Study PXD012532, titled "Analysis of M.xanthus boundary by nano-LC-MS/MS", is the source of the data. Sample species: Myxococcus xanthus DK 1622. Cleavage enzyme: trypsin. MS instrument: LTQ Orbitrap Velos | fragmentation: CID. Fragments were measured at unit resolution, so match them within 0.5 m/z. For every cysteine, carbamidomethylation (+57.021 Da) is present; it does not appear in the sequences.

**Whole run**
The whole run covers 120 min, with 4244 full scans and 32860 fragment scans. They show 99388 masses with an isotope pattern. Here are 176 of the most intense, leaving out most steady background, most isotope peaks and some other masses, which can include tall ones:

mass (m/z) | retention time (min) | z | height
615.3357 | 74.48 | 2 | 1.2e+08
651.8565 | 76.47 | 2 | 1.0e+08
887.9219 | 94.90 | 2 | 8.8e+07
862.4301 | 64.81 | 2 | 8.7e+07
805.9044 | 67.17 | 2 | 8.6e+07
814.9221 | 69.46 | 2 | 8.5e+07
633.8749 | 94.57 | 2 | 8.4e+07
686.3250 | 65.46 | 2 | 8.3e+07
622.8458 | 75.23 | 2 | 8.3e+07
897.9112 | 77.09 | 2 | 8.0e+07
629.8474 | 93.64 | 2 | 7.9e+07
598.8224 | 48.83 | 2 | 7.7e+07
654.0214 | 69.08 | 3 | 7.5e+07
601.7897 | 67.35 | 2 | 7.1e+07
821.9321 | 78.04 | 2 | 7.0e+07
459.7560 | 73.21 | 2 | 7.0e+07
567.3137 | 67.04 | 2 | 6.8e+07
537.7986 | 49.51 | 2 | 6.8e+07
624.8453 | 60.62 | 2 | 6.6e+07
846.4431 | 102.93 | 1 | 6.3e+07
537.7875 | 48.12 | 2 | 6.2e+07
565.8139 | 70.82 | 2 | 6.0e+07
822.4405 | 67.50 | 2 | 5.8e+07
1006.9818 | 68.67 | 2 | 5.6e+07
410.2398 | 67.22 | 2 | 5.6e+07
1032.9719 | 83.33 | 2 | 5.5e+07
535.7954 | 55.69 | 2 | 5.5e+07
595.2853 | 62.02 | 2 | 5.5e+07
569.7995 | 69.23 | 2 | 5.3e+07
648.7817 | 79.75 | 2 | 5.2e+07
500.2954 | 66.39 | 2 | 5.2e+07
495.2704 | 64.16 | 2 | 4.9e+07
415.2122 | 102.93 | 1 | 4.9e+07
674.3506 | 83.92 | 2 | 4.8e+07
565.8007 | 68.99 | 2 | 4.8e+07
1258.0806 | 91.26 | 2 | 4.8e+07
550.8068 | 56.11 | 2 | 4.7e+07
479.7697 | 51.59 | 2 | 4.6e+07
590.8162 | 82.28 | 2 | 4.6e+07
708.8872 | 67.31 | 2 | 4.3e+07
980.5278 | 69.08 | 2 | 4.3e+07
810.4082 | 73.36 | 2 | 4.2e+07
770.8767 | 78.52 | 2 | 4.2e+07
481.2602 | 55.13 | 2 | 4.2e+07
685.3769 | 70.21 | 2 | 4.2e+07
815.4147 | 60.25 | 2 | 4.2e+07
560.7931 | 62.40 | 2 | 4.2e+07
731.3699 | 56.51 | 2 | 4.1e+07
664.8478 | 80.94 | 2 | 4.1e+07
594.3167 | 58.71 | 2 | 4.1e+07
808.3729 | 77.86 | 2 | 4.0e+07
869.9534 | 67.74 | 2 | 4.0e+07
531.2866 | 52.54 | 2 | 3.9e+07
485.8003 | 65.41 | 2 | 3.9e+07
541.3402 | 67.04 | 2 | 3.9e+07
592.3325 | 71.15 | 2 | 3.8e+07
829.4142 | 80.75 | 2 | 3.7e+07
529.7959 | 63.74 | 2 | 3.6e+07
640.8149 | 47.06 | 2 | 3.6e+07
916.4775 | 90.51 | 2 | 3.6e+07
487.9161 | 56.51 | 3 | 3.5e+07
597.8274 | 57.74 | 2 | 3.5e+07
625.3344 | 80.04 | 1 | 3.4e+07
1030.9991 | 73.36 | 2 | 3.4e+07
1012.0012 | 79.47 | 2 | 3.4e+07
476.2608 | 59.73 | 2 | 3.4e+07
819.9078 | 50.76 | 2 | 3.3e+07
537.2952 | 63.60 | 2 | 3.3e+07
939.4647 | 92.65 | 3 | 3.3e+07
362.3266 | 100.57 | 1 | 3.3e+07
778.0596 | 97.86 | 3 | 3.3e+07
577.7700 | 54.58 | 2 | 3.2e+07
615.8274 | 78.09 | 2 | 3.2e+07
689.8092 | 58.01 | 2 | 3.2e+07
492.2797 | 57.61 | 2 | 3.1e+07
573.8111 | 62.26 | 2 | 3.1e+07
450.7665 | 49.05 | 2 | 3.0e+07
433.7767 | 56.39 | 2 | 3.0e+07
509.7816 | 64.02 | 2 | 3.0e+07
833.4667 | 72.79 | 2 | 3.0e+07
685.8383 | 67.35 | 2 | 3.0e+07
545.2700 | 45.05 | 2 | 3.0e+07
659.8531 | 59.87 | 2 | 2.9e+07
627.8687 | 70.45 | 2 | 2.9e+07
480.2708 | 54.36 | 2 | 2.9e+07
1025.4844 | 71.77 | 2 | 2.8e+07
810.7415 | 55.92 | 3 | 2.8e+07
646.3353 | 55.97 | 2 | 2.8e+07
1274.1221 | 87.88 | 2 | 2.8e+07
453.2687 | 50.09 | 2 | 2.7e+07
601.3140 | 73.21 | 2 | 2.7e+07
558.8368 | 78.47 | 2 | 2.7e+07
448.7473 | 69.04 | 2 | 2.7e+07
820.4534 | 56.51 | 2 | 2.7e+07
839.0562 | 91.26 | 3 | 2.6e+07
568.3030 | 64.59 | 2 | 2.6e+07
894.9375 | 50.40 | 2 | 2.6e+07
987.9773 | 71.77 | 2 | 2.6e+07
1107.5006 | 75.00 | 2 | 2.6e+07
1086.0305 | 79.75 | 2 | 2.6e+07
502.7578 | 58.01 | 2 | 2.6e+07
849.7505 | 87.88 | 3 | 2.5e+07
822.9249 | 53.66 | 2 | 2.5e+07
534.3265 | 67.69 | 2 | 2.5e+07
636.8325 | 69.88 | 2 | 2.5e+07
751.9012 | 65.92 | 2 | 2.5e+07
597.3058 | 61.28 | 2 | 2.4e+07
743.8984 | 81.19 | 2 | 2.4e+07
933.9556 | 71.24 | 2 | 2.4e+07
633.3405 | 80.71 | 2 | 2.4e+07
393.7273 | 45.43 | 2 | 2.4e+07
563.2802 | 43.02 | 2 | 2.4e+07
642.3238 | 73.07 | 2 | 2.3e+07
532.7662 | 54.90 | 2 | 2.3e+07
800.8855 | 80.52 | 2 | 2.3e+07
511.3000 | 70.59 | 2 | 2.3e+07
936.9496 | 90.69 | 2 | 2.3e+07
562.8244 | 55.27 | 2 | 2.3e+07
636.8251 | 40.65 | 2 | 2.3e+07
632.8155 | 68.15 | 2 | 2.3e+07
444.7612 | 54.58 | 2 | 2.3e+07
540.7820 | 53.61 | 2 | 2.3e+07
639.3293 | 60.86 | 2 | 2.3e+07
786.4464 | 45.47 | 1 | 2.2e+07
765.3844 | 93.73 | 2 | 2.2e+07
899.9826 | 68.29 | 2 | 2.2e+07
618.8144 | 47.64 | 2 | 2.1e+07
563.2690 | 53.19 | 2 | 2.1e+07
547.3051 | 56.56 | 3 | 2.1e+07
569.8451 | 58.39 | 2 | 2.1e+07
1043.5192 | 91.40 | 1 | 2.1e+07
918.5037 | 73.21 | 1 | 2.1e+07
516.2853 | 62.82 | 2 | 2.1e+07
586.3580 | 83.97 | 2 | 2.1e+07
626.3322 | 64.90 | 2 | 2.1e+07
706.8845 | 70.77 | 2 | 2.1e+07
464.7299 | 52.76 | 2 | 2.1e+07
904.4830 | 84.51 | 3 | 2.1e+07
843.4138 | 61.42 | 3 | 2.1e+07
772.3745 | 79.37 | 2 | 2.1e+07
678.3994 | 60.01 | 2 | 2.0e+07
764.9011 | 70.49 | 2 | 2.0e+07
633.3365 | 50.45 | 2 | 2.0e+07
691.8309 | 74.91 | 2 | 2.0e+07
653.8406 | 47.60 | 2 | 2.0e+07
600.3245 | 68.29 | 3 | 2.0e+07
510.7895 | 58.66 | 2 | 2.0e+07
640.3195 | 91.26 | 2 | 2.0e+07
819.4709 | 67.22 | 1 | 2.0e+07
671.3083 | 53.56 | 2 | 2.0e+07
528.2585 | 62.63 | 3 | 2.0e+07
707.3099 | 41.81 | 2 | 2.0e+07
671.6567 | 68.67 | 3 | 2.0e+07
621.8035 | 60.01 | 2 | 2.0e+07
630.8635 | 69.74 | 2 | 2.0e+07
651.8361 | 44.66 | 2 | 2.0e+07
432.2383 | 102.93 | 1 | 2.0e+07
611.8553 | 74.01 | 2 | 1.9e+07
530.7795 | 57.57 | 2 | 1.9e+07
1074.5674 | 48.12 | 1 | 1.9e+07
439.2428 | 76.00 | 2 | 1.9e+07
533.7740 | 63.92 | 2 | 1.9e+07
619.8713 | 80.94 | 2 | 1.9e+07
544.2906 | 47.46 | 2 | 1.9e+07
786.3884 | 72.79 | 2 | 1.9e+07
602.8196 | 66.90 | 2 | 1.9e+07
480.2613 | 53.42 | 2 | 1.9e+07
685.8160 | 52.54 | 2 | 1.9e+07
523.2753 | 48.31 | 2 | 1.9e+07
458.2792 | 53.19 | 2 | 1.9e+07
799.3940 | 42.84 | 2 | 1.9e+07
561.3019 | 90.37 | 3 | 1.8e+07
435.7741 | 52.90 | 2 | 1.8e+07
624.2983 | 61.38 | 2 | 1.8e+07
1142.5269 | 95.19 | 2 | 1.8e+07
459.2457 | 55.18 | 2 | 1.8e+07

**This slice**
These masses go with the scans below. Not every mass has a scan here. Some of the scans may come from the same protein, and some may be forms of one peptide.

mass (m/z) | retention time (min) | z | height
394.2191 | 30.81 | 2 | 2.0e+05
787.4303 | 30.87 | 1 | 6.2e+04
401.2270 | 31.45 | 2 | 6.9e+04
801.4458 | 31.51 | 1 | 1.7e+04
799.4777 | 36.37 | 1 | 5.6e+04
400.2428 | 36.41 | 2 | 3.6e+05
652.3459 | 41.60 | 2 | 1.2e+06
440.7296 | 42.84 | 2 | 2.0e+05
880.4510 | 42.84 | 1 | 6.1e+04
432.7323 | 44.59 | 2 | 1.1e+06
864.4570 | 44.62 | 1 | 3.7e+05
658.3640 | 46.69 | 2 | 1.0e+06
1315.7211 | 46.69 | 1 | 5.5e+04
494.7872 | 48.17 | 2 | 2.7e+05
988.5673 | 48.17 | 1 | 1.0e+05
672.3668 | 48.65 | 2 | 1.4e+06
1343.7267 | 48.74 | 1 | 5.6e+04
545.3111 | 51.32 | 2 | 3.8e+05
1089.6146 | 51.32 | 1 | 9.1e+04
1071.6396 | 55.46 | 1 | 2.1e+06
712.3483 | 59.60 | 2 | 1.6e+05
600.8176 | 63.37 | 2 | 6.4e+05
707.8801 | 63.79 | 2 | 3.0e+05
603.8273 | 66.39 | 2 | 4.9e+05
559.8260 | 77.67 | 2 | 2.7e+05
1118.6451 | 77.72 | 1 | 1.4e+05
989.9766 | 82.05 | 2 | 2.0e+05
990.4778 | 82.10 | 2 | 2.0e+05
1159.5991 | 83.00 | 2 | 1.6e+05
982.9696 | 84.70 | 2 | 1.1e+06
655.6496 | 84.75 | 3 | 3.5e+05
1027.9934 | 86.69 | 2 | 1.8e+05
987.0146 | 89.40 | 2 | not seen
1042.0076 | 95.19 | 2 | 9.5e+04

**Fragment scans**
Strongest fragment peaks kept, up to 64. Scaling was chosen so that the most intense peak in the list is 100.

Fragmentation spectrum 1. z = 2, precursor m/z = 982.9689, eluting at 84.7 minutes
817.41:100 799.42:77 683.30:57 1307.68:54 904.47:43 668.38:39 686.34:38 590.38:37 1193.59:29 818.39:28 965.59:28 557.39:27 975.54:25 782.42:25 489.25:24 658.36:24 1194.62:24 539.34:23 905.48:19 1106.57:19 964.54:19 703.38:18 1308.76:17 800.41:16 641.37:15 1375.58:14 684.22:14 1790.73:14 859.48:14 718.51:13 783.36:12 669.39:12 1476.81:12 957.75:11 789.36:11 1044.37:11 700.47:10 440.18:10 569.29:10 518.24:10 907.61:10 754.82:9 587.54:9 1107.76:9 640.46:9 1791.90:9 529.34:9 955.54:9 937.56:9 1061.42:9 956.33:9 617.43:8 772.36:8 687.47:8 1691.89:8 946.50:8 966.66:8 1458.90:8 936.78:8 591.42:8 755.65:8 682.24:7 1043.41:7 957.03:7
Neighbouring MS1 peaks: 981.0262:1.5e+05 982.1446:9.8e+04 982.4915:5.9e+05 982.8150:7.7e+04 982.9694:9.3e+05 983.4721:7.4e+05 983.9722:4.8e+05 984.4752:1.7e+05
What each peak is:
m/z 489.25: y4
m/z 590.38: y5
m/z 591.42: y5 M+1
m/z 641.37: b6-NH3
m/z 658.36: b6
m/z 686.34: y6-NH3
m/z 687.47: y6-NH3 M+1
m/z 703.38: y6
m/z 772.36: b7
m/z 799.42: y7-H2O
m/z 817.41: y7
m/z 818.39: y7 M+1
m/z 859.48: b8
m/z 904.47: y8
m/z 905.48: y8 M+1
m/z 975.54: y9
m/z 1043.41: b10-H2O
m/z 1044.37: b10-NH3
m/z 1061.42: b10
m/z 1106.57: y10
m/z 1107.76: y10 M+1
m/z 1193.59: y11
m/z 1194.62: y11 M+1
m/z 1307.68: y12
m/z 1308.76: y12 M+1
m/z 1375.58: b13
m/z 1476.81: b14
m/z 1691.89: b16
m/z 1790.73: b17
m/z 1791.90: b17 M+1
Rank 1: DLTDNVNSMASNLTSQVR
Confidence: 99%

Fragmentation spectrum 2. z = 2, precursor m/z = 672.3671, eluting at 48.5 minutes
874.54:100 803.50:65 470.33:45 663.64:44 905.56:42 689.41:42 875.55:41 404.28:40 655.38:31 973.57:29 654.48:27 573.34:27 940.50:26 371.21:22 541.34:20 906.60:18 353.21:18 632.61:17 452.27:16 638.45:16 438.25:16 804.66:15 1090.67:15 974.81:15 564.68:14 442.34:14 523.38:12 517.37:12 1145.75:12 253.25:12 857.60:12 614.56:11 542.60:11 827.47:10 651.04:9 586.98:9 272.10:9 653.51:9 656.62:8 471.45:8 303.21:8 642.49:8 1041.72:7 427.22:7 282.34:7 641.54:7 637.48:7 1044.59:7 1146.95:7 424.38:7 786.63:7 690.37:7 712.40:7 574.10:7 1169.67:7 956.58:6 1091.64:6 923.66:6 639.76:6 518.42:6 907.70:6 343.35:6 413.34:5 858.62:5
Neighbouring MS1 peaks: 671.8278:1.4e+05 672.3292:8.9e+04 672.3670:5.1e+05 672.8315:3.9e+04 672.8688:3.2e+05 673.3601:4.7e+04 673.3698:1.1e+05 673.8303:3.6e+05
What each peak is:
m/z 272.10: a3
m/z 282.34: b3-H2O
m/z 303.21: y2
m/z 343.35: a4
m/z 353.21: b4-H2O
m/z 371.21: b4
m/z 404.28: y3
m/z 442.34: a5
m/z 452.27: b5-H2O
m/z 470.33: b5
m/z 471.45: b5 M+1
m/z 517.37: y4
m/z 523.38: b6-H2O
m/z 541.34: b6
m/z 573.34: y11^2
m/z 637.48: b7-H2O
m/z 638.45: b7-NH3
m/z 655.38: b7
m/z 663.64: precursor-H2O^2
m/z 689.41: y6
m/z 690.37: y6 M+1
m/z 712.40: b8
m/z 803.50: y7
m/z 804.66: y7 M+1
m/z 827.47: b9
m/z 874.54: y8
m/z 875.55: y8 M+1
m/z 923.66: b10-NH3
m/z 940.50: b10
m/z 956.58: y9-NH3
m/z 973.57: y9
m/z 1041.72: b11
m/z 1044.59: y10
m/z 1145.75: y11
m/z 1169.67: b12
Rank 1: VVTAVANGDLTQR
Confidence: 99%

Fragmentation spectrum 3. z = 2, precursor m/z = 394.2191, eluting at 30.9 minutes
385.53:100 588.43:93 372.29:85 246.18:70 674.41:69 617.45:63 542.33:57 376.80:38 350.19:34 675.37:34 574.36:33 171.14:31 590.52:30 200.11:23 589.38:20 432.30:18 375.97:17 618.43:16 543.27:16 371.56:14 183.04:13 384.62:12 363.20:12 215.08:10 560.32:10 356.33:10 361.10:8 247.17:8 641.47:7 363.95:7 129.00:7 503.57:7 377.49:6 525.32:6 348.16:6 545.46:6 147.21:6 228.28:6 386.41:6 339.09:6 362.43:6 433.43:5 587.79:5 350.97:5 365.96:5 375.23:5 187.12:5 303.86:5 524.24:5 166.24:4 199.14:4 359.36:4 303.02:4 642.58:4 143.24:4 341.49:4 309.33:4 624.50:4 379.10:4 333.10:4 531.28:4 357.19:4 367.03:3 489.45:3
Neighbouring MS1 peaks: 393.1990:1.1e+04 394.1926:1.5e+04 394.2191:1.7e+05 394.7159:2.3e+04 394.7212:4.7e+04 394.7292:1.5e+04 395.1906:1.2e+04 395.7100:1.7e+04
What each peak is:
m/z 143.24: a2
m/z 147.21: y1
m/z 171.14: b2
m/z 200.11: a3
m/z 246.18: y2
m/z 356.33: b4
m/z 385.53: precursor-H2O^2
m/z 432.30: y4
m/z 433.43: y4 M+1
m/z 524.24: b6-H2O
m/z 525.32: b6-NH3
m/z 542.33: b6
m/z 543.27: b6 M+1
m/z 560.32: y5
m/z 617.45: y6
m/z 618.43: y6 M+1
m/z 641.47: b7
m/z 642.58: b7 M+1
m/z 674.41: y7
m/z 675.37: y7 M+1
Rank 1: LGGQADVK
Confidence: 99%

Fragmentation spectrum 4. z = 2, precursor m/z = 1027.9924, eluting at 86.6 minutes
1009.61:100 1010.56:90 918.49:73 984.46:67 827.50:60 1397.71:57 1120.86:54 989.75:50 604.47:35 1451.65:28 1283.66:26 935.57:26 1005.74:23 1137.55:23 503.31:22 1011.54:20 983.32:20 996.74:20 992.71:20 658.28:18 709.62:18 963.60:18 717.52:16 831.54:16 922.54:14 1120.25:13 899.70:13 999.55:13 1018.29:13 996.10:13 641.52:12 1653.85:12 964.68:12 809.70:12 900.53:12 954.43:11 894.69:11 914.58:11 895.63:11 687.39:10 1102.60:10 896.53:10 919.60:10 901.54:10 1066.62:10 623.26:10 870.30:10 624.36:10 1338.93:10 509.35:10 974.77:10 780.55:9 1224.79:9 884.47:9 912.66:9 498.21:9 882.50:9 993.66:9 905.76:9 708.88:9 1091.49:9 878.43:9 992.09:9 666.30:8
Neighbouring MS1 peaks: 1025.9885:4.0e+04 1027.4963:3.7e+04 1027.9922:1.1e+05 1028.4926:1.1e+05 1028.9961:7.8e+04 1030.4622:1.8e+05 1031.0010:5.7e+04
What each peak is:
m/z 503.31: y4
m/z 604.47: y5
m/z 641.52: b6-NH3
m/z 658.28: b6
m/z 717.52: y6
m/z 831.54: y7
m/z 918.49: y8
m/z 919.60: y8 M+1
m/z 935.57: b8
m/z 989.75: y9
m/z 1066.62: b9
m/z 1102.60: y10-H2O
m/z 1120.86: y10
m/z 1137.55: b10
m/z 1283.66: y11
m/z 1397.71: y12
m/z 1451.65: b13
m/z 1653.85: b15
Rank 1: DLTDNVNYMASNLTTQVR
Confidence: 99%

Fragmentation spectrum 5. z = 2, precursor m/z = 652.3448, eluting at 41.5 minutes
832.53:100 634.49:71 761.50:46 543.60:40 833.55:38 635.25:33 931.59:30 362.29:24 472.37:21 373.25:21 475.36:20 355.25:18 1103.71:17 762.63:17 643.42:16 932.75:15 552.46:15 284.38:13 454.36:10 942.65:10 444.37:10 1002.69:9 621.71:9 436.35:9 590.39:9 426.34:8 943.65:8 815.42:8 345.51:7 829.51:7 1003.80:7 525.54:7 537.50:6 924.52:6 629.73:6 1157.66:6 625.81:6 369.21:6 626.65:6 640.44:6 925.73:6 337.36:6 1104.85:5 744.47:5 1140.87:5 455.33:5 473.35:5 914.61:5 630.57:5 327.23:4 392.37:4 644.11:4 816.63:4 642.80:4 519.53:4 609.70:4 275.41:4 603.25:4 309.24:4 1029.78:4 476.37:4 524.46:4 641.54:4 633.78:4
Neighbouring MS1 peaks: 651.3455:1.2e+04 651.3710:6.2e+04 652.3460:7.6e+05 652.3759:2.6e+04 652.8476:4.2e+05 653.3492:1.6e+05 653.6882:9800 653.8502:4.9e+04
What each peak is:
m/z 275.41: y2
m/z 284.38: b3-H2O
m/z 355.25: b4-H2O
m/z 362.29: y3
m/z 373.25: b4
m/z 444.37: a5
m/z 454.36: b5-H2O
m/z 472.37: b5
m/z 473.35: b5 M+1
m/z 475.36: y4
m/z 476.37: y4 M+1
m/z 525.54: b6-H2O
m/z 543.60: b6 or y11-H2O^2
m/z 552.46: y11^2
m/z 590.39: y5
m/z 640.44: b7-NH3
m/z 643.42: precursor-H2O^2
m/z 744.47: y7-NH3
m/z 761.50: y7
m/z 762.63: y7 M+1
m/z 815.42: y8-NH3
m/z 829.51: b9
m/z 832.53: y8
m/z 833.55: y8 M+1
m/z 924.52: b10-H2O
m/z 931.59: y9
m/z 932.75: y9 M+1
m/z 942.65: b10
m/z 943.65: b10 M+1
m/z 1002.69: y10
m/z 1003.80: y10 M+1
m/z 1103.71: y11
m/z 1104.85: y11 M+1
m/z 1157.66: b12
Rank 1: VTTAVANGDLSQK
Confidence: 99%

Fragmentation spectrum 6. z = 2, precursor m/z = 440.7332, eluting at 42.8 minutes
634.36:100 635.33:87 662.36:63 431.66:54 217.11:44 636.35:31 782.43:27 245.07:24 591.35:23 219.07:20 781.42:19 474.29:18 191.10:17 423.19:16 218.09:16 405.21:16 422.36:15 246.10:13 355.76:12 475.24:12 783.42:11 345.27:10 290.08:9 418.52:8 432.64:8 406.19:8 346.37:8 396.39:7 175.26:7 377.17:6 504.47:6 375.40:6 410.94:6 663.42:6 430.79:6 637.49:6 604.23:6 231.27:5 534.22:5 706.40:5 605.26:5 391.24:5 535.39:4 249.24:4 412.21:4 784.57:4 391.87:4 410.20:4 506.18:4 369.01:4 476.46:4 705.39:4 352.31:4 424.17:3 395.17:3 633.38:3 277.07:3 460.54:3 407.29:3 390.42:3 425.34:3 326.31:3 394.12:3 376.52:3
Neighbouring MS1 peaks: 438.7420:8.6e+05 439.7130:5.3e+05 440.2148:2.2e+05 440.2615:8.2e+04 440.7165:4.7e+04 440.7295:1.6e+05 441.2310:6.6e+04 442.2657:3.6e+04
What each peak is:
m/z 175.26: y1
m/z 191.10: a2
m/z 219.07: b2
m/z 290.08: b3
m/z 375.40: y3
m/z 377.17: b4
m/z 405.21: y7^2
m/z 431.66: precursor-H2O^2
m/z 506.18: b5
m/z 591.35: y5
m/z 662.36: y6
m/z 663.42: y6 M+1
m/z 706.40: b7
Rank 1: AFASEVTR
Confidence: 99%

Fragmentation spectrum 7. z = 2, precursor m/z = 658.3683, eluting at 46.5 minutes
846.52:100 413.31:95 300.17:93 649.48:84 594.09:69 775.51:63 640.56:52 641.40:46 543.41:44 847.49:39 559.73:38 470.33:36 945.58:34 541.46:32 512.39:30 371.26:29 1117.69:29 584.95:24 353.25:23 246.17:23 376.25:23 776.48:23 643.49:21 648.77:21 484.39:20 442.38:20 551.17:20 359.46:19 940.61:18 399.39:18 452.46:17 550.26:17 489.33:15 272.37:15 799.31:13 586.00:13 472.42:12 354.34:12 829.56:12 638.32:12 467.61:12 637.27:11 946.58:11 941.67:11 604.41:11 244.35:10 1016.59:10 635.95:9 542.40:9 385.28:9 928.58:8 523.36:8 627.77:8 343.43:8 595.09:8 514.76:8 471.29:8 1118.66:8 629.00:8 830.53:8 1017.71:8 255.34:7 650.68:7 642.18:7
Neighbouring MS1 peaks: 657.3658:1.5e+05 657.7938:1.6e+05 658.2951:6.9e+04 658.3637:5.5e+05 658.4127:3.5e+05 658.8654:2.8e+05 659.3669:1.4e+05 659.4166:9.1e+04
What each peak is:
m/z 272.37: a3
m/z 300.17: b3
m/z 353.25: b4-H2O
m/z 371.26: b4
m/z 376.25: y3
m/z 442.38: a5
m/z 470.33: b5
m/z 489.33: y4
m/z 523.36: b6-H2O
m/z 541.46: b6
m/z 542.40: b6 M+1
m/z 559.73: y11^2
m/z 604.41: y5
m/z 638.32: b7-NH3
m/z 649.48: precursor-H2O^2
m/z 775.51: y7
m/z 776.48: y7 M+1
m/z 846.52: y8
m/z 847.49: y8 M+1
m/z 928.58: y9-NH3
m/z 940.61: b10
m/z 941.67: b10 M+1
m/z 945.58: y9
m/z 946.58: y9 M+1
m/z 1016.59: y10
m/z 1017.71: y10 M+1
m/z 1117.69: y11
m/z 1118.66: y11 M+1
Rank 1: VVTAVANGDLTQK
Confidence: 99%

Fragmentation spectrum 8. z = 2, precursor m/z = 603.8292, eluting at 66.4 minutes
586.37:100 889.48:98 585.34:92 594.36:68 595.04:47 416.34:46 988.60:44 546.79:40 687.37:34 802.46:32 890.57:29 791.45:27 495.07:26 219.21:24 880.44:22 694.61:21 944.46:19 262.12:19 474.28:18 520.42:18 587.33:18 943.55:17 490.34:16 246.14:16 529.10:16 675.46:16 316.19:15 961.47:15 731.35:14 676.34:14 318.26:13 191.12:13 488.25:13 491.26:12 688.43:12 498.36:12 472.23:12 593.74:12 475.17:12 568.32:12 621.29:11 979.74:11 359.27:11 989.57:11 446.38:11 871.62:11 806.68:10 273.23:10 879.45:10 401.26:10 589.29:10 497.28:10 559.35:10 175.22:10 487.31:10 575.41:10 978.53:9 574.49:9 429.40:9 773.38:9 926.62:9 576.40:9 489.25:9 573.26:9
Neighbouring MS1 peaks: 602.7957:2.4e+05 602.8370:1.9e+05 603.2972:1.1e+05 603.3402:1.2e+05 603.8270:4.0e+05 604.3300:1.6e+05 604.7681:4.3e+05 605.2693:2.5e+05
What each peak is:
m/z 175.22: y1
m/z 191.12: a2
m/z 219.21: b2
m/z 246.14: y2
m/z 318.26: b3
m/z 359.27: y3
m/z 416.34: y4
m/z 520.42: b5
m/z 586.37: y6
m/z 587.33: y6 M+1
m/z 594.36: precursor-H2O^2
m/z 621.29: b6
m/z 687.37: y7
m/z 688.43: y7 M+1
m/z 773.38: b8-H2O
m/z 791.45: b8
m/z 802.46: y8
m/z 889.48: y9
m/z 890.57: y9 M+1
m/z 943.55: b10-H2O
m/z 961.47: b10
m/z 988.60: y10
m/z 989.57: y10 M+1
Rank 1: FAVSDTGIGIAR
Confidence: 99%

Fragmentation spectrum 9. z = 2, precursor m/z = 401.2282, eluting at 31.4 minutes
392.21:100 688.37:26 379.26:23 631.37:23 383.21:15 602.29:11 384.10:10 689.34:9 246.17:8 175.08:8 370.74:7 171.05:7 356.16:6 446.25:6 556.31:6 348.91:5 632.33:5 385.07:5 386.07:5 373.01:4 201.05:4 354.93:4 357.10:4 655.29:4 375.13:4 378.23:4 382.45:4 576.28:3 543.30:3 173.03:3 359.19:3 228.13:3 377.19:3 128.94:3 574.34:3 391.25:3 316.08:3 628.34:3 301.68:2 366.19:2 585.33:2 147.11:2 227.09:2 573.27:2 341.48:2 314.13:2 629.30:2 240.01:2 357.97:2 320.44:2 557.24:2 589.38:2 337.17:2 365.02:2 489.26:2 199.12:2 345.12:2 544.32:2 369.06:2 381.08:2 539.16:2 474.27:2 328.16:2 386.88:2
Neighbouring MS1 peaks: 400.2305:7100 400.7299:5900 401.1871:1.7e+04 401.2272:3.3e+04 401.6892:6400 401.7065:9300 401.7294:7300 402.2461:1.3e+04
What each peak is:
m/z 147.11: y1
m/z 171.05: b2
m/z 246.17: y2
m/z 356.16: b4
m/z 375.13: y3
m/z 392.21: precursor-H2O^2
m/z 446.25: y4
m/z 574.34: y5
m/z 631.37: y6
m/z 632.33: y6 M+1
m/z 655.29: b7
m/z 688.37: y7
m/z 689.34: y7 M+1
Rank 1: LGGQAEVK
Confidence: 99%

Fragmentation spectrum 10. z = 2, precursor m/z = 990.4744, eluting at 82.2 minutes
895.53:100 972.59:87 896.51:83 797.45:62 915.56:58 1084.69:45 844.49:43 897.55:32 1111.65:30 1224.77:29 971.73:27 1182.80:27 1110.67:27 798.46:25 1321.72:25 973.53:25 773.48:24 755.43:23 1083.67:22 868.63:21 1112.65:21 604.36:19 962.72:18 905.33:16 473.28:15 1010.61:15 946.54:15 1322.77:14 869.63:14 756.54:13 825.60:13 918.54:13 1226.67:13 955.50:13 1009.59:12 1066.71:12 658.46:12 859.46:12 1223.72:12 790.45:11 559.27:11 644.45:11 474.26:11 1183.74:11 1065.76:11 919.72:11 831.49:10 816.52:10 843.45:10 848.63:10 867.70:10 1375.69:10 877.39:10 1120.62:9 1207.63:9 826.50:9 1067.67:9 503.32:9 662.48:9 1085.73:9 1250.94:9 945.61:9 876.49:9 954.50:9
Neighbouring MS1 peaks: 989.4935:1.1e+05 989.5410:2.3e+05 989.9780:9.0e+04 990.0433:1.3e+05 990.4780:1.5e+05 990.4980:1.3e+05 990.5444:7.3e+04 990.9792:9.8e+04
What each peak is:
m/z 503.32: y4
m/z 559.27: b5
m/z 604.36: y5
m/z 658.46: b6
m/z 755.43: b7-H2O
m/z 756.54: b7-H2O M+1
m/z 773.48: b7
m/z 831.49: y7
m/z 843.45: b8-NH3
m/z 876.49: y16^2
m/z 918.54: y8
m/z 1120.62: y10
m/z 1207.63: y11
Rank 1: DLTDNVN[Deamidated]SMASNLTTQVR
Confidence: 55%
Lower-ranked matches: DLTDNVNSMASNLTTQVR isolated at M+1 (confidence 35%); DLTDN[Deamidated]VNSMASNLTTQVR (confidence 5%)

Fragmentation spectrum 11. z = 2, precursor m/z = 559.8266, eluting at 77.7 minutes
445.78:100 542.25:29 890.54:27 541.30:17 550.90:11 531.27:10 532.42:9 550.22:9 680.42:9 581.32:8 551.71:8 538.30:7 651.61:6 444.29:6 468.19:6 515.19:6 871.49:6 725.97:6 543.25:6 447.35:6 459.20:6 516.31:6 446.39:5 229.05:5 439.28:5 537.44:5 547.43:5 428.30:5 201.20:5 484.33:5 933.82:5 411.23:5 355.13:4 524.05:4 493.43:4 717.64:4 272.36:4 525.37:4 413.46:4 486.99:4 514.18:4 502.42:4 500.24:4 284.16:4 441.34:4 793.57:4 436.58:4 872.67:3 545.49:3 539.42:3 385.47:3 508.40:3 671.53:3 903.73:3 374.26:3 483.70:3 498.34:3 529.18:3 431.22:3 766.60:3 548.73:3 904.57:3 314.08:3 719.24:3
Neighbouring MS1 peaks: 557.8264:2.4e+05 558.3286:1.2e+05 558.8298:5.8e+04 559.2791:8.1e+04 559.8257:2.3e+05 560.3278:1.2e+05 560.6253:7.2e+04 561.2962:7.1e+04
What each peak is:
m/z 201.20: a2
m/z 229.05: b2
m/z 411.23: a4
m/z 439.28: b4
m/z 445.78: y8^2
m/z 468.19: y4
m/z 538.30: b5
m/z 539.42: b5 M+1
m/z 550.90: precursor-H2O^2
m/z 581.32: y5
m/z 680.42: y6
m/z 793.57: y7
m/z 890.54: y8
Rank 1: DLPIVIYTGK
Confidence: 99%

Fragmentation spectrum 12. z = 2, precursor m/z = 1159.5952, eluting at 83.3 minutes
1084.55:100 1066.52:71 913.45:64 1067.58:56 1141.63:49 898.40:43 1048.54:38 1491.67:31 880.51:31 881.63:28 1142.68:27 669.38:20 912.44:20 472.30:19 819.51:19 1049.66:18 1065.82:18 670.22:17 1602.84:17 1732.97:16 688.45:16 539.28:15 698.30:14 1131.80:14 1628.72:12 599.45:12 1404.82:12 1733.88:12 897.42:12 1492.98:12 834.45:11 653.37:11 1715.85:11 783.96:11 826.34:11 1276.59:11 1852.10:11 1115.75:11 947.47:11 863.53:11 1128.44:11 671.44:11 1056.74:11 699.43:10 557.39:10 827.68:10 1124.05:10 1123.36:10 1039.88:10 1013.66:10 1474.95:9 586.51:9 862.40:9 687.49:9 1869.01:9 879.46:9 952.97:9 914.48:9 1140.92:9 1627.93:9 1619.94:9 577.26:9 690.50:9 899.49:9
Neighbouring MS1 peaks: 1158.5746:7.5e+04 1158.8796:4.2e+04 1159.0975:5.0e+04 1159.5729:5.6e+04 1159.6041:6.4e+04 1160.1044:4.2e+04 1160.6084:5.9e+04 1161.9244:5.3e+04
What each peak is:
m/z 472.30: b4
m/z 557.39: a5
m/z 577.26: y5
m/z 690.50: y6
m/z 698.30: b6
m/z 819.51: y7
m/z 826.34: b7
m/z 913.45: b8
m/z 914.48: b8 M+1
m/z 947.47: y8
m/z 1013.66: a9
m/z 1048.54: y9
m/z 1049.66: y9 M+1
m/z 1276.59: y11
m/z 1404.82: y12
m/z 1491.67: y13
m/z 1602.84: y14-NH3
m/z 1619.94: y14
m/z 1627.93: b14
m/z 1715.85: y15-NH3
m/z 1732.97: y15
m/z 1733.88: y15 M+1
m/z 1869.01: b16
Rank 1: TEQLLLQSQDLTQELQSQSK isolated at M+1
Confidence: 80%
Lower-ranked matches: TEQ[Deamidated]LLLQSQDLTQELQSQSK (confidence 15%)
Deamidation and a 13C precursor both add about 1 Da.

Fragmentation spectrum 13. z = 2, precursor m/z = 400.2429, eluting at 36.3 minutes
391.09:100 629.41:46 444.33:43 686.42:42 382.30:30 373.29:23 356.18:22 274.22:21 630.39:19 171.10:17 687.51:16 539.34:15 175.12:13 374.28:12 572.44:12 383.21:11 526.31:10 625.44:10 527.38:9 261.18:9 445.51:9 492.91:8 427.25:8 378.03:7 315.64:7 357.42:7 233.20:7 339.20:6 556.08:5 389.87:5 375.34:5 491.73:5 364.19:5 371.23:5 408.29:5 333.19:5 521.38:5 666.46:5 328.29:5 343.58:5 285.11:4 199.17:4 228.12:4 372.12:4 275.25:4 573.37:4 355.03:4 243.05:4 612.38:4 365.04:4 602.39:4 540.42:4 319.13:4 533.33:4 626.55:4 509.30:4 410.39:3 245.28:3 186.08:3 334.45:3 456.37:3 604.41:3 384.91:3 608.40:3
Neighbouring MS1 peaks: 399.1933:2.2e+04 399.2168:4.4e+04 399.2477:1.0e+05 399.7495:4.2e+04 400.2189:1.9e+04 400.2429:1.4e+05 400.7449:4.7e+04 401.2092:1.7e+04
What each peak is:
m/z 171.10: b2
m/z 175.12: y1
m/z 228.12: b3
m/z 274.22: y2
m/z 339.20: b4-NH3
m/z 356.18: b4
m/z 373.29: y3
m/z 391.09: precursor-H2O^2
m/z 444.33: y4
m/z 445.51: y4 M+1
m/z 509.30: b6-NH3
m/z 526.31: b6
m/z 572.44: y5
m/z 573.37: y5 M+1
m/z 608.40: b7-NH3
m/z 612.38: y6-NH3
m/z 625.44: b7
m/z 626.55: b7 M+1
m/z 629.41: y6
m/z 630.39: y6 M+1
m/z 686.42: y7
m/z 687.51: y7 M+1
Rank 1: LGGQAVVR
Confidence: 99%

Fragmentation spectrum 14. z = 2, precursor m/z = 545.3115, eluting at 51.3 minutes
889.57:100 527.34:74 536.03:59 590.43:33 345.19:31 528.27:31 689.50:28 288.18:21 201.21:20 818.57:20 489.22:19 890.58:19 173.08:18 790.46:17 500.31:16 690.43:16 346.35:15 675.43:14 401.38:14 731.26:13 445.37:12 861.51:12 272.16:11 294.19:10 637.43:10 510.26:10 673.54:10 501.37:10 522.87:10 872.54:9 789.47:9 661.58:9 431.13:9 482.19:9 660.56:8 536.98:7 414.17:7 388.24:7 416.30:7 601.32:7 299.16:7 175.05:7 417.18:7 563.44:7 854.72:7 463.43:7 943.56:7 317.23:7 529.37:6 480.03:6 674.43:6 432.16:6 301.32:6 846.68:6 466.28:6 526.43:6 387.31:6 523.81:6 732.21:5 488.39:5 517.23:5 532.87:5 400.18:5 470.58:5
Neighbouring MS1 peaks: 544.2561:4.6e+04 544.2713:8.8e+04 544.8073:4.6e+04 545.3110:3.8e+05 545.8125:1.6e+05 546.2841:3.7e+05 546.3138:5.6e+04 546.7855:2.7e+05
What each peak is:
m/z 173.08: a2
m/z 201.21: b2
m/z 272.16: b3
m/z 317.23: y3
m/z 345.19: y7^2
m/z 388.24: y4
m/z 401.38: b4
m/z 445.37: y9^2
m/z 500.31: b5
m/z 536.03: precursor-H2O^2
m/z 590.43: y6
m/z 601.32: b6
m/z 689.50: y7
m/z 690.43: y7 M+1
m/z 818.57: y8
m/z 872.54: b9
m/z 889.57: y9
m/z 890.58: y9 M+1
m/z 943.56: b10
Rank 1: SIAEVTTAVAK
Confidence: 99%

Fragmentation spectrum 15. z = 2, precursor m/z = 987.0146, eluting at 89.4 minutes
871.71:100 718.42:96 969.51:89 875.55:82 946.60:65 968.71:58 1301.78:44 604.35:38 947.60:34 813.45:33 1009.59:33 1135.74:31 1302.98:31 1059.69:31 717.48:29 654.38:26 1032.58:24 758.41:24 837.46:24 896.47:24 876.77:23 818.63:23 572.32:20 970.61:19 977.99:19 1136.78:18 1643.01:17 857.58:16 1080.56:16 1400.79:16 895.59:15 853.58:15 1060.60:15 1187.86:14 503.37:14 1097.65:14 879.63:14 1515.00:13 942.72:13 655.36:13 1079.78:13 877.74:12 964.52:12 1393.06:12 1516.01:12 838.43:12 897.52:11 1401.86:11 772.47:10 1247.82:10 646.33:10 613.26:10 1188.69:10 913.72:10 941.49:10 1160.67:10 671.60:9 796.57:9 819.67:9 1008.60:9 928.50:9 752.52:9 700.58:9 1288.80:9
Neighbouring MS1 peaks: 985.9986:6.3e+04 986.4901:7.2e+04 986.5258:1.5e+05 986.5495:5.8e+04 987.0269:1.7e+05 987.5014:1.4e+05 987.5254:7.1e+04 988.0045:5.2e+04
What each peak is:
m/z 503.37: y4
m/z 572.32: b5
m/z 604.35: y5
m/z 654.38: b6-NH3
m/z 655.36: b6-NH3 M+1
m/z 717.48: y6
m/z 818.63: y7
m/z 819.67: y7 M+1
m/z 857.58: y8-H2O
m/z 875.55: y8
m/z 896.47: b8-NH3
m/z 897.52: b8-NH3 M+1
m/z 946.60: y9
m/z 947.60: y9 M+1
m/z 1008.60: b9-H2O
m/z 1009.59: b9-NH3
m/z 1059.69: y10
m/z 1060.60: y10 M+1
m/z 1080.56: b10-NH3
m/z 1097.65: b10
m/z 1187.86: y11
m/z 1188.69: y11 M+1
m/z 1301.78: y12
m/z 1302.98: y12 M+1
m/z 1400.79: y13
m/z 1401.86: y13 M+1
m/z 1515.00: y14
m/z 1516.01: y14 M+1
Rank 1: QLTDNVNQLAGTLTSQLR isolated at M+1
Confidence: 90%

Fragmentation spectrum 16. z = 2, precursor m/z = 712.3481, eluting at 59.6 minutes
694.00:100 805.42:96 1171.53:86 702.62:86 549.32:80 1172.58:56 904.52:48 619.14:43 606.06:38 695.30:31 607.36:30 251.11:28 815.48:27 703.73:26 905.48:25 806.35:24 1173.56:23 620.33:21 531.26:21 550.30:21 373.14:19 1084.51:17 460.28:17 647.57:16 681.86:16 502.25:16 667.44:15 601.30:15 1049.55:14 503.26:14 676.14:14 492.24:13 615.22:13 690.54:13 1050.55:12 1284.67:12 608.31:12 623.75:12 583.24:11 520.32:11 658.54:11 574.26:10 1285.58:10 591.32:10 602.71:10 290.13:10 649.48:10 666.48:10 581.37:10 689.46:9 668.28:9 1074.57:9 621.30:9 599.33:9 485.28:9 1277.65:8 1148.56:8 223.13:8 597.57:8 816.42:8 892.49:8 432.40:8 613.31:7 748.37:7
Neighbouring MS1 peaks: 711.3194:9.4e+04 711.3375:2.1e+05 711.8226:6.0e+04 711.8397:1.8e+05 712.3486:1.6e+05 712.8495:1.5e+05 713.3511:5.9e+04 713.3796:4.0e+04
What each peak is:
m/z 460.28: y4
m/z 492.24: a5
m/z 502.25: b5-H2O
m/z 520.32: b5
m/z 591.32: a6
m/z 601.30: b6-H2O
m/z 620.33: y5
m/z 621.30: y5 M+1
m/z 748.37: y6
m/z 805.42: y7
m/z 806.35: y7 M+1
m/z 904.52: y8
m/z 905.48: y8 M+1
m/z 1074.57: y10
m/z 1148.56: b11
m/z 1277.65: b12
Rank 1: YGEGLVGQCALEK
Confidence: 99%

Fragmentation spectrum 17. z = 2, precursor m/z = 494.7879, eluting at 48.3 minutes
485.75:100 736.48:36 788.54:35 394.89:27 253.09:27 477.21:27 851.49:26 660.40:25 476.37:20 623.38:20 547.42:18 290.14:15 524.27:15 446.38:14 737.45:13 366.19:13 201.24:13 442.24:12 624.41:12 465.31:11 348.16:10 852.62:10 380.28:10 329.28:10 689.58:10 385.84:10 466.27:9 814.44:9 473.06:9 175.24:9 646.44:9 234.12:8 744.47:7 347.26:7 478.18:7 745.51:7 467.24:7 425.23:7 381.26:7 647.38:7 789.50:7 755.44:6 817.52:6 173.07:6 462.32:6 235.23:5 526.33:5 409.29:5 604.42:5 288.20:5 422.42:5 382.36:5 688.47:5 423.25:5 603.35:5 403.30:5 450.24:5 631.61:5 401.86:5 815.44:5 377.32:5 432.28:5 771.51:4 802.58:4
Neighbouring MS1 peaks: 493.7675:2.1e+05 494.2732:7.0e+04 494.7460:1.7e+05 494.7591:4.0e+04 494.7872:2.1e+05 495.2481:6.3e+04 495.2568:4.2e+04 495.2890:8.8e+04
What each peak is:
m/z 173.07: a2
m/z 201.24: b2
m/z 234.12: y2
m/z 329.28: b3
m/z 347.26: y3
m/z 394.89: y7^2
m/z 425.23: b4-NH3
m/z 442.24: b4
m/z 446.38: y4
m/z 485.75: precursor-H2O^2
m/z 526.33: b5-NH3
m/z 547.42: y5
m/z 660.40: y6
m/z 755.44: b7
m/z 771.51: y7-NH3
m/z 788.54: y7
m/z 789.50: y7 M+1
Rank 1: AEQLTVISK
Confidence: 99%

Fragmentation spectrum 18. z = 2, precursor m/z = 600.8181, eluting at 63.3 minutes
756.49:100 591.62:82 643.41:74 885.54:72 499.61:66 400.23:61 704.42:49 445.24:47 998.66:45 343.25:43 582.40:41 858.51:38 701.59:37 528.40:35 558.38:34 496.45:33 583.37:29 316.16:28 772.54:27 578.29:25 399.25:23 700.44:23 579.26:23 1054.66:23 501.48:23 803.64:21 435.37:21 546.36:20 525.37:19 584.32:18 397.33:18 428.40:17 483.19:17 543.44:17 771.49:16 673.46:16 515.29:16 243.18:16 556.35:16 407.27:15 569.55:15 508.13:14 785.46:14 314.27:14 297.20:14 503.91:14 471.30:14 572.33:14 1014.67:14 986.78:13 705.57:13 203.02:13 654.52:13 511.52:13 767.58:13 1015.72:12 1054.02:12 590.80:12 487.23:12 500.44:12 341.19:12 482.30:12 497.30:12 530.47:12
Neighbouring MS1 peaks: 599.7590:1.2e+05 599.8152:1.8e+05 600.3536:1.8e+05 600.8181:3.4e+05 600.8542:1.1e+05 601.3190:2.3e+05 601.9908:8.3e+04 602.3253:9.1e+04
What each peak is:
m/z 203.02: b2
m/z 316.16: b3
m/z 343.25: y3
m/z 445.24: b4
m/z 471.30: y4
m/z 528.40: y5
m/z 558.38: b5
m/z 591.62: precursor-H2O^2
m/z 643.41: y6
m/z 673.46: b6
m/z 756.49: y7
m/z 858.51: b8
m/z 885.54: y8
m/z 998.66: y9
m/z 1054.66: b10
Rank 1: MALEIDGQPVK
Confidence: 99%

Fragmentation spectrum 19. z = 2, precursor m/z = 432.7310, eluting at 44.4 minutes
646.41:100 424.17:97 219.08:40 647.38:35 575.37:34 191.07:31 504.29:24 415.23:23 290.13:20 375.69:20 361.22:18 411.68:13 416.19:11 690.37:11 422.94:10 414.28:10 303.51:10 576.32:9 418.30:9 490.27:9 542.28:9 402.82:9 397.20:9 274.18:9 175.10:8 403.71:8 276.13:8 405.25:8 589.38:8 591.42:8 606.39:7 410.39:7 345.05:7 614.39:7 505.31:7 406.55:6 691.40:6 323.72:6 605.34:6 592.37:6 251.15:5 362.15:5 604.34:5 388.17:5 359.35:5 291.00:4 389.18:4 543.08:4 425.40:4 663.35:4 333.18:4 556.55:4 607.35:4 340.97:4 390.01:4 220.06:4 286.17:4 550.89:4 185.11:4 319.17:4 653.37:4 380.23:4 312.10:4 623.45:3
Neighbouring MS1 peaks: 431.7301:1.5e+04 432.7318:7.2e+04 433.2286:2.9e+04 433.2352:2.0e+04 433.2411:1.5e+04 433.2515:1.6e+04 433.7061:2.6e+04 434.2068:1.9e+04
What each peak is:
m/z 175.10: y1
m/z 191.07: a2
m/z 219.08: b2
m/z 276.13: y2
m/z 290.13: b3
m/z 333.18: a4
m/z 361.22: b4
m/z 362.15: b4 M+1
m/z 397.20: y7^2
m/z 424.17: precursor-H2O^2
m/z 490.27: b5
m/z 504.29: y4
m/z 505.31: y4 M+1
m/z 575.37: y5
m/z 576.32: y5 M+1
m/z 589.38: b6
m/z 646.41: y6
m/z 647.38: y6 M+1
m/z 690.37: b7
m/z 691.40: b7 M+1
Rank 1: AFAAEVTR
Confidence: 99%

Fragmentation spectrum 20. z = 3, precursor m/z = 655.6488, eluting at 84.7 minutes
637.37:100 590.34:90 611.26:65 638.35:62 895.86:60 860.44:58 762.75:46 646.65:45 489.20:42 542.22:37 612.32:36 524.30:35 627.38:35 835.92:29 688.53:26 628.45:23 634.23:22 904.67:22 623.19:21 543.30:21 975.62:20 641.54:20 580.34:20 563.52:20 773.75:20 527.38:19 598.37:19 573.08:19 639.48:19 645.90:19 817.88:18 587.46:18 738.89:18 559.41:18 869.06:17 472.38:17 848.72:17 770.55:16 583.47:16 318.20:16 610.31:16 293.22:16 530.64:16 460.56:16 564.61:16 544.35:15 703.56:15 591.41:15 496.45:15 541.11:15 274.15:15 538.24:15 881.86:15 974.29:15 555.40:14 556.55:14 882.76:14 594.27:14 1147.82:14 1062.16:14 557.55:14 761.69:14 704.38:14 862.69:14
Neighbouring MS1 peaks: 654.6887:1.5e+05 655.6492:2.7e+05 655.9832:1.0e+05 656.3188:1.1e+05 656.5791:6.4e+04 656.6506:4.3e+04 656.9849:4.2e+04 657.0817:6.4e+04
The same neutral mass as scan 1, in a different charge state and at about the same time. The peaks in common include that scan's y4, y5, y6, y8 and y9.
What each peak is:
m/z 274.15: y2
m/z 489.20: y4
m/z 542.22: b5-NH3
m/z 559.41: b5
m/z 590.34: y5
m/z 591.41: y5 M+1
m/z 688.53: b13^2
m/z 703.56: y6
m/z 738.89: b14^2
m/z 869.06: y16^2
m/z 895.86: b17^2
m/z 904.67: y8
m/z 975.62: y9
Rank 1: DLTDNVNSMASNLTSQVR
Confidence: 99%

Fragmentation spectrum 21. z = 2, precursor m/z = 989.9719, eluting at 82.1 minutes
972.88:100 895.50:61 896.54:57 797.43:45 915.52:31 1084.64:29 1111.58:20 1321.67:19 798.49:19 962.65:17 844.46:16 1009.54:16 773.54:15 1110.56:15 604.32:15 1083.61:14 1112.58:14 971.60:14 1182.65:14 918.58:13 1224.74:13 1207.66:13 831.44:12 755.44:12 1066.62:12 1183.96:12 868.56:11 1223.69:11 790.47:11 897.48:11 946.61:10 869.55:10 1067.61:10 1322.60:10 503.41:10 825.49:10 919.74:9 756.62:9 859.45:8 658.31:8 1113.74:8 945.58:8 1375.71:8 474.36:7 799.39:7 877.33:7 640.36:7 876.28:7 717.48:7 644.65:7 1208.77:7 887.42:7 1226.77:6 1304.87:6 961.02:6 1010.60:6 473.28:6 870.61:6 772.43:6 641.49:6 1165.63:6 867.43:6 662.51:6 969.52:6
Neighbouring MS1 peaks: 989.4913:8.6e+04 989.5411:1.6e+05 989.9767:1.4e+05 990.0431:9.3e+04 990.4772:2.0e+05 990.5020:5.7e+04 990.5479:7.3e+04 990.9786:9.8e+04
What each peak is:
m/z 503.41: y4
m/z 604.32: y5
m/z 640.36: b6-H2O
m/z 658.31: b6
m/z 717.48: y6
m/z 755.44: b7-NH3
m/z 772.43: b7
m/z 825.49: y15^2
m/z 831.44: y7
m/z 859.45: b8
m/z 918.58: y8
m/z 919.74: y8 M+1
m/z 1207.66: y11
m/z 1208.77: y11 M+1
m/z 1321.67: y12
m/z 1322.60: y12 M+1
m/z 1375.71: b13
Rank 1: DLTDNVNSMASNLTTQVR
Confidence: 99%

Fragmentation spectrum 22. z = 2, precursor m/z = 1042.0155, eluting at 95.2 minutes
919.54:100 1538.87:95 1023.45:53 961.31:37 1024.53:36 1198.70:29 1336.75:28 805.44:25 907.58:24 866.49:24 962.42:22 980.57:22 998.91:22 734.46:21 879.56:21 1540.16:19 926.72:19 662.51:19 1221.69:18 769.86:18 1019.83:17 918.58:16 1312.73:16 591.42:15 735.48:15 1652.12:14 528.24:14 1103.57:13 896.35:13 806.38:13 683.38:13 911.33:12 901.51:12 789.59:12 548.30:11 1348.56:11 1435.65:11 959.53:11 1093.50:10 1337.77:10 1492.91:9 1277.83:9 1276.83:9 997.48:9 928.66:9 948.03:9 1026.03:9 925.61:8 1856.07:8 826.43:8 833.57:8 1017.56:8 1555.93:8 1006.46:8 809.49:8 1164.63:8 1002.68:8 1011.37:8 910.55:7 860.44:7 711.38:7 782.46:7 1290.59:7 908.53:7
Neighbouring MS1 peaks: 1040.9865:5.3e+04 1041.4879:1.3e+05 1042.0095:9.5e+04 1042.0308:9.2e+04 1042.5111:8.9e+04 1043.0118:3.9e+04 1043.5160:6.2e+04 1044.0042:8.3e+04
What each peak is:
m/z 591.42: y5
m/z 662.51: y6
m/z 809.49: y7
m/z 866.49: y8
m/z 948.03: y17^2
m/z 980.57: y9
m/z 1093.50: y10
m/z 1103.57: b10
m/z 1221.69: y11
m/z 1336.75: y12
m/z 1337.77: y12 M+1
m/z 1492.91: b14
Rank 1: STINTMVDQLNGFASEVTR
Confidence: 99%

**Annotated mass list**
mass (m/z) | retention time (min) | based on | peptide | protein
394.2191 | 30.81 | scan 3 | LGGQADVK | histidine kinase (Q1CXM1)
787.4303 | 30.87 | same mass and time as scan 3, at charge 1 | LGGQADVK | histidine kinase (Q1CXM1)
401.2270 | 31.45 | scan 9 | LGGQAEVK | a variant or close relative of histidine kinase (Q1CXM1)
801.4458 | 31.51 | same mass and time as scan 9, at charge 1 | LGGQAEVK | a variant or close relative of histidine kinase (Q1CXM1)
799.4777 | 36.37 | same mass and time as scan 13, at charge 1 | LGGQAVVR | a variant or close relative of histidine kinase (Q1CXM1)
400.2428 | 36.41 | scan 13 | LGGQAVVR | a variant or close relative of histidine kinase (Q1CXM1)
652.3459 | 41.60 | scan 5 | VTTAVANGDLSQK | histidine kinase (Q1CXM1)
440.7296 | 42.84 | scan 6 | AFASEVTR | histidine kinase (Q1CXM1)
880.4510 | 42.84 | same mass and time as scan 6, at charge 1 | AFASEVTR | histidine kinase (Q1CXM1)
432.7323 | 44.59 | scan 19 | AFAAEVTR | histidine kinase (Q1CXM1)
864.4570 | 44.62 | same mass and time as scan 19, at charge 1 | AFAAEVTR | histidine kinase (Q1CXM1)
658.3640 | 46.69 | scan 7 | VVTAVANGDLTQK | histidine kinase (Q1CXM1)
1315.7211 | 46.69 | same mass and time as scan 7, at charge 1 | VVTAVANGDLTQK | histidine kinase (Q1CXM1)
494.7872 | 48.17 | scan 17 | AEQLTVISK | histidine kinase (Q1CXM1)
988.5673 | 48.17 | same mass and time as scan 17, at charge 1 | AEQLTVISK | histidine kinase (Q1CXM1)
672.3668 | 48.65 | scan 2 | VVTAVANGDLTQR | histidine kinase (Q1CXM1)
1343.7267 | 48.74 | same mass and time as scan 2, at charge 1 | VVTAVANGDLTQR | histidine kinase (Q1CXM1)
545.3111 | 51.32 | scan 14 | SIAEVTTAVAK | a variant or close relative of histidine kinase (Q1CXM1)
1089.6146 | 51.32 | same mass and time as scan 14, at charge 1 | SIAEVTTAVAK | a variant or close relative of histidine kinase (Q1CXM1)
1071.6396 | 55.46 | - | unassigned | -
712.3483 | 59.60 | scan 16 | YGEGLVGQCALEK | a variant or close relative of histidine kinase (Q1CXM1)
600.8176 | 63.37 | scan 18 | MALEIDGQPVK | histidine kinase (Q1CXM1)
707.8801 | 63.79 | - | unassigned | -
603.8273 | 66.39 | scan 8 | FAVSDTGIGIAR | histidine kinase (Q1CXM1)
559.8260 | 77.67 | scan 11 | DLPIVIYTGK | histidine kinase (Q1CXM1)
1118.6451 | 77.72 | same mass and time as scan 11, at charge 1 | DLPIVIYTGK | histidine kinase (Q1CXM1)
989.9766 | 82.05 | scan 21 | DLTDNVNSMASNLTTQVR | a variant or close relative of histidine kinase (Q1CXM1)
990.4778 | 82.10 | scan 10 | DLTDNVN[Deamidated]SMASNLTTQVR (modification uncertain) | a variant or close relative of histidine kinase (Q1CXM1)
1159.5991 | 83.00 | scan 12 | TEQLLLQSQDLTQELQSQSK isolated at M+1 (uncertain) | histidine kinase (Q1CXM1)
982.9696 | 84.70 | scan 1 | DLTDNVNSMASNLTSQVR | a variant or close relative of histidine kinase (Q1CXM1)
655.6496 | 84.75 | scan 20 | DLTDNVNSMASNLTSQVR | a variant or close relative of histidine kinase (Q1CXM1)
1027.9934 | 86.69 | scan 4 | DLTDNVNYMASNLTTQVR | histidine kinase (Q1CXM1)
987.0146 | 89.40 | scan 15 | QLTDNVNQLAGTLTSQLR isolated at M+1 | histidine kinase (Q1CXM1)
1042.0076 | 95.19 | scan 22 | STINTMVDQLNGFASEVTR | histidine kinase (Q1CXM1)

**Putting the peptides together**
- Scans 1, 2, 3, 4, 5, 6, 7, 8, 9, 10, 11, 12, 13, 14, 15, 16, 17, 18, 19, 20, 21 and 22: 20 peptides of histidine kinase (MXAN_6735, Q1CXM1) or of its close relatives.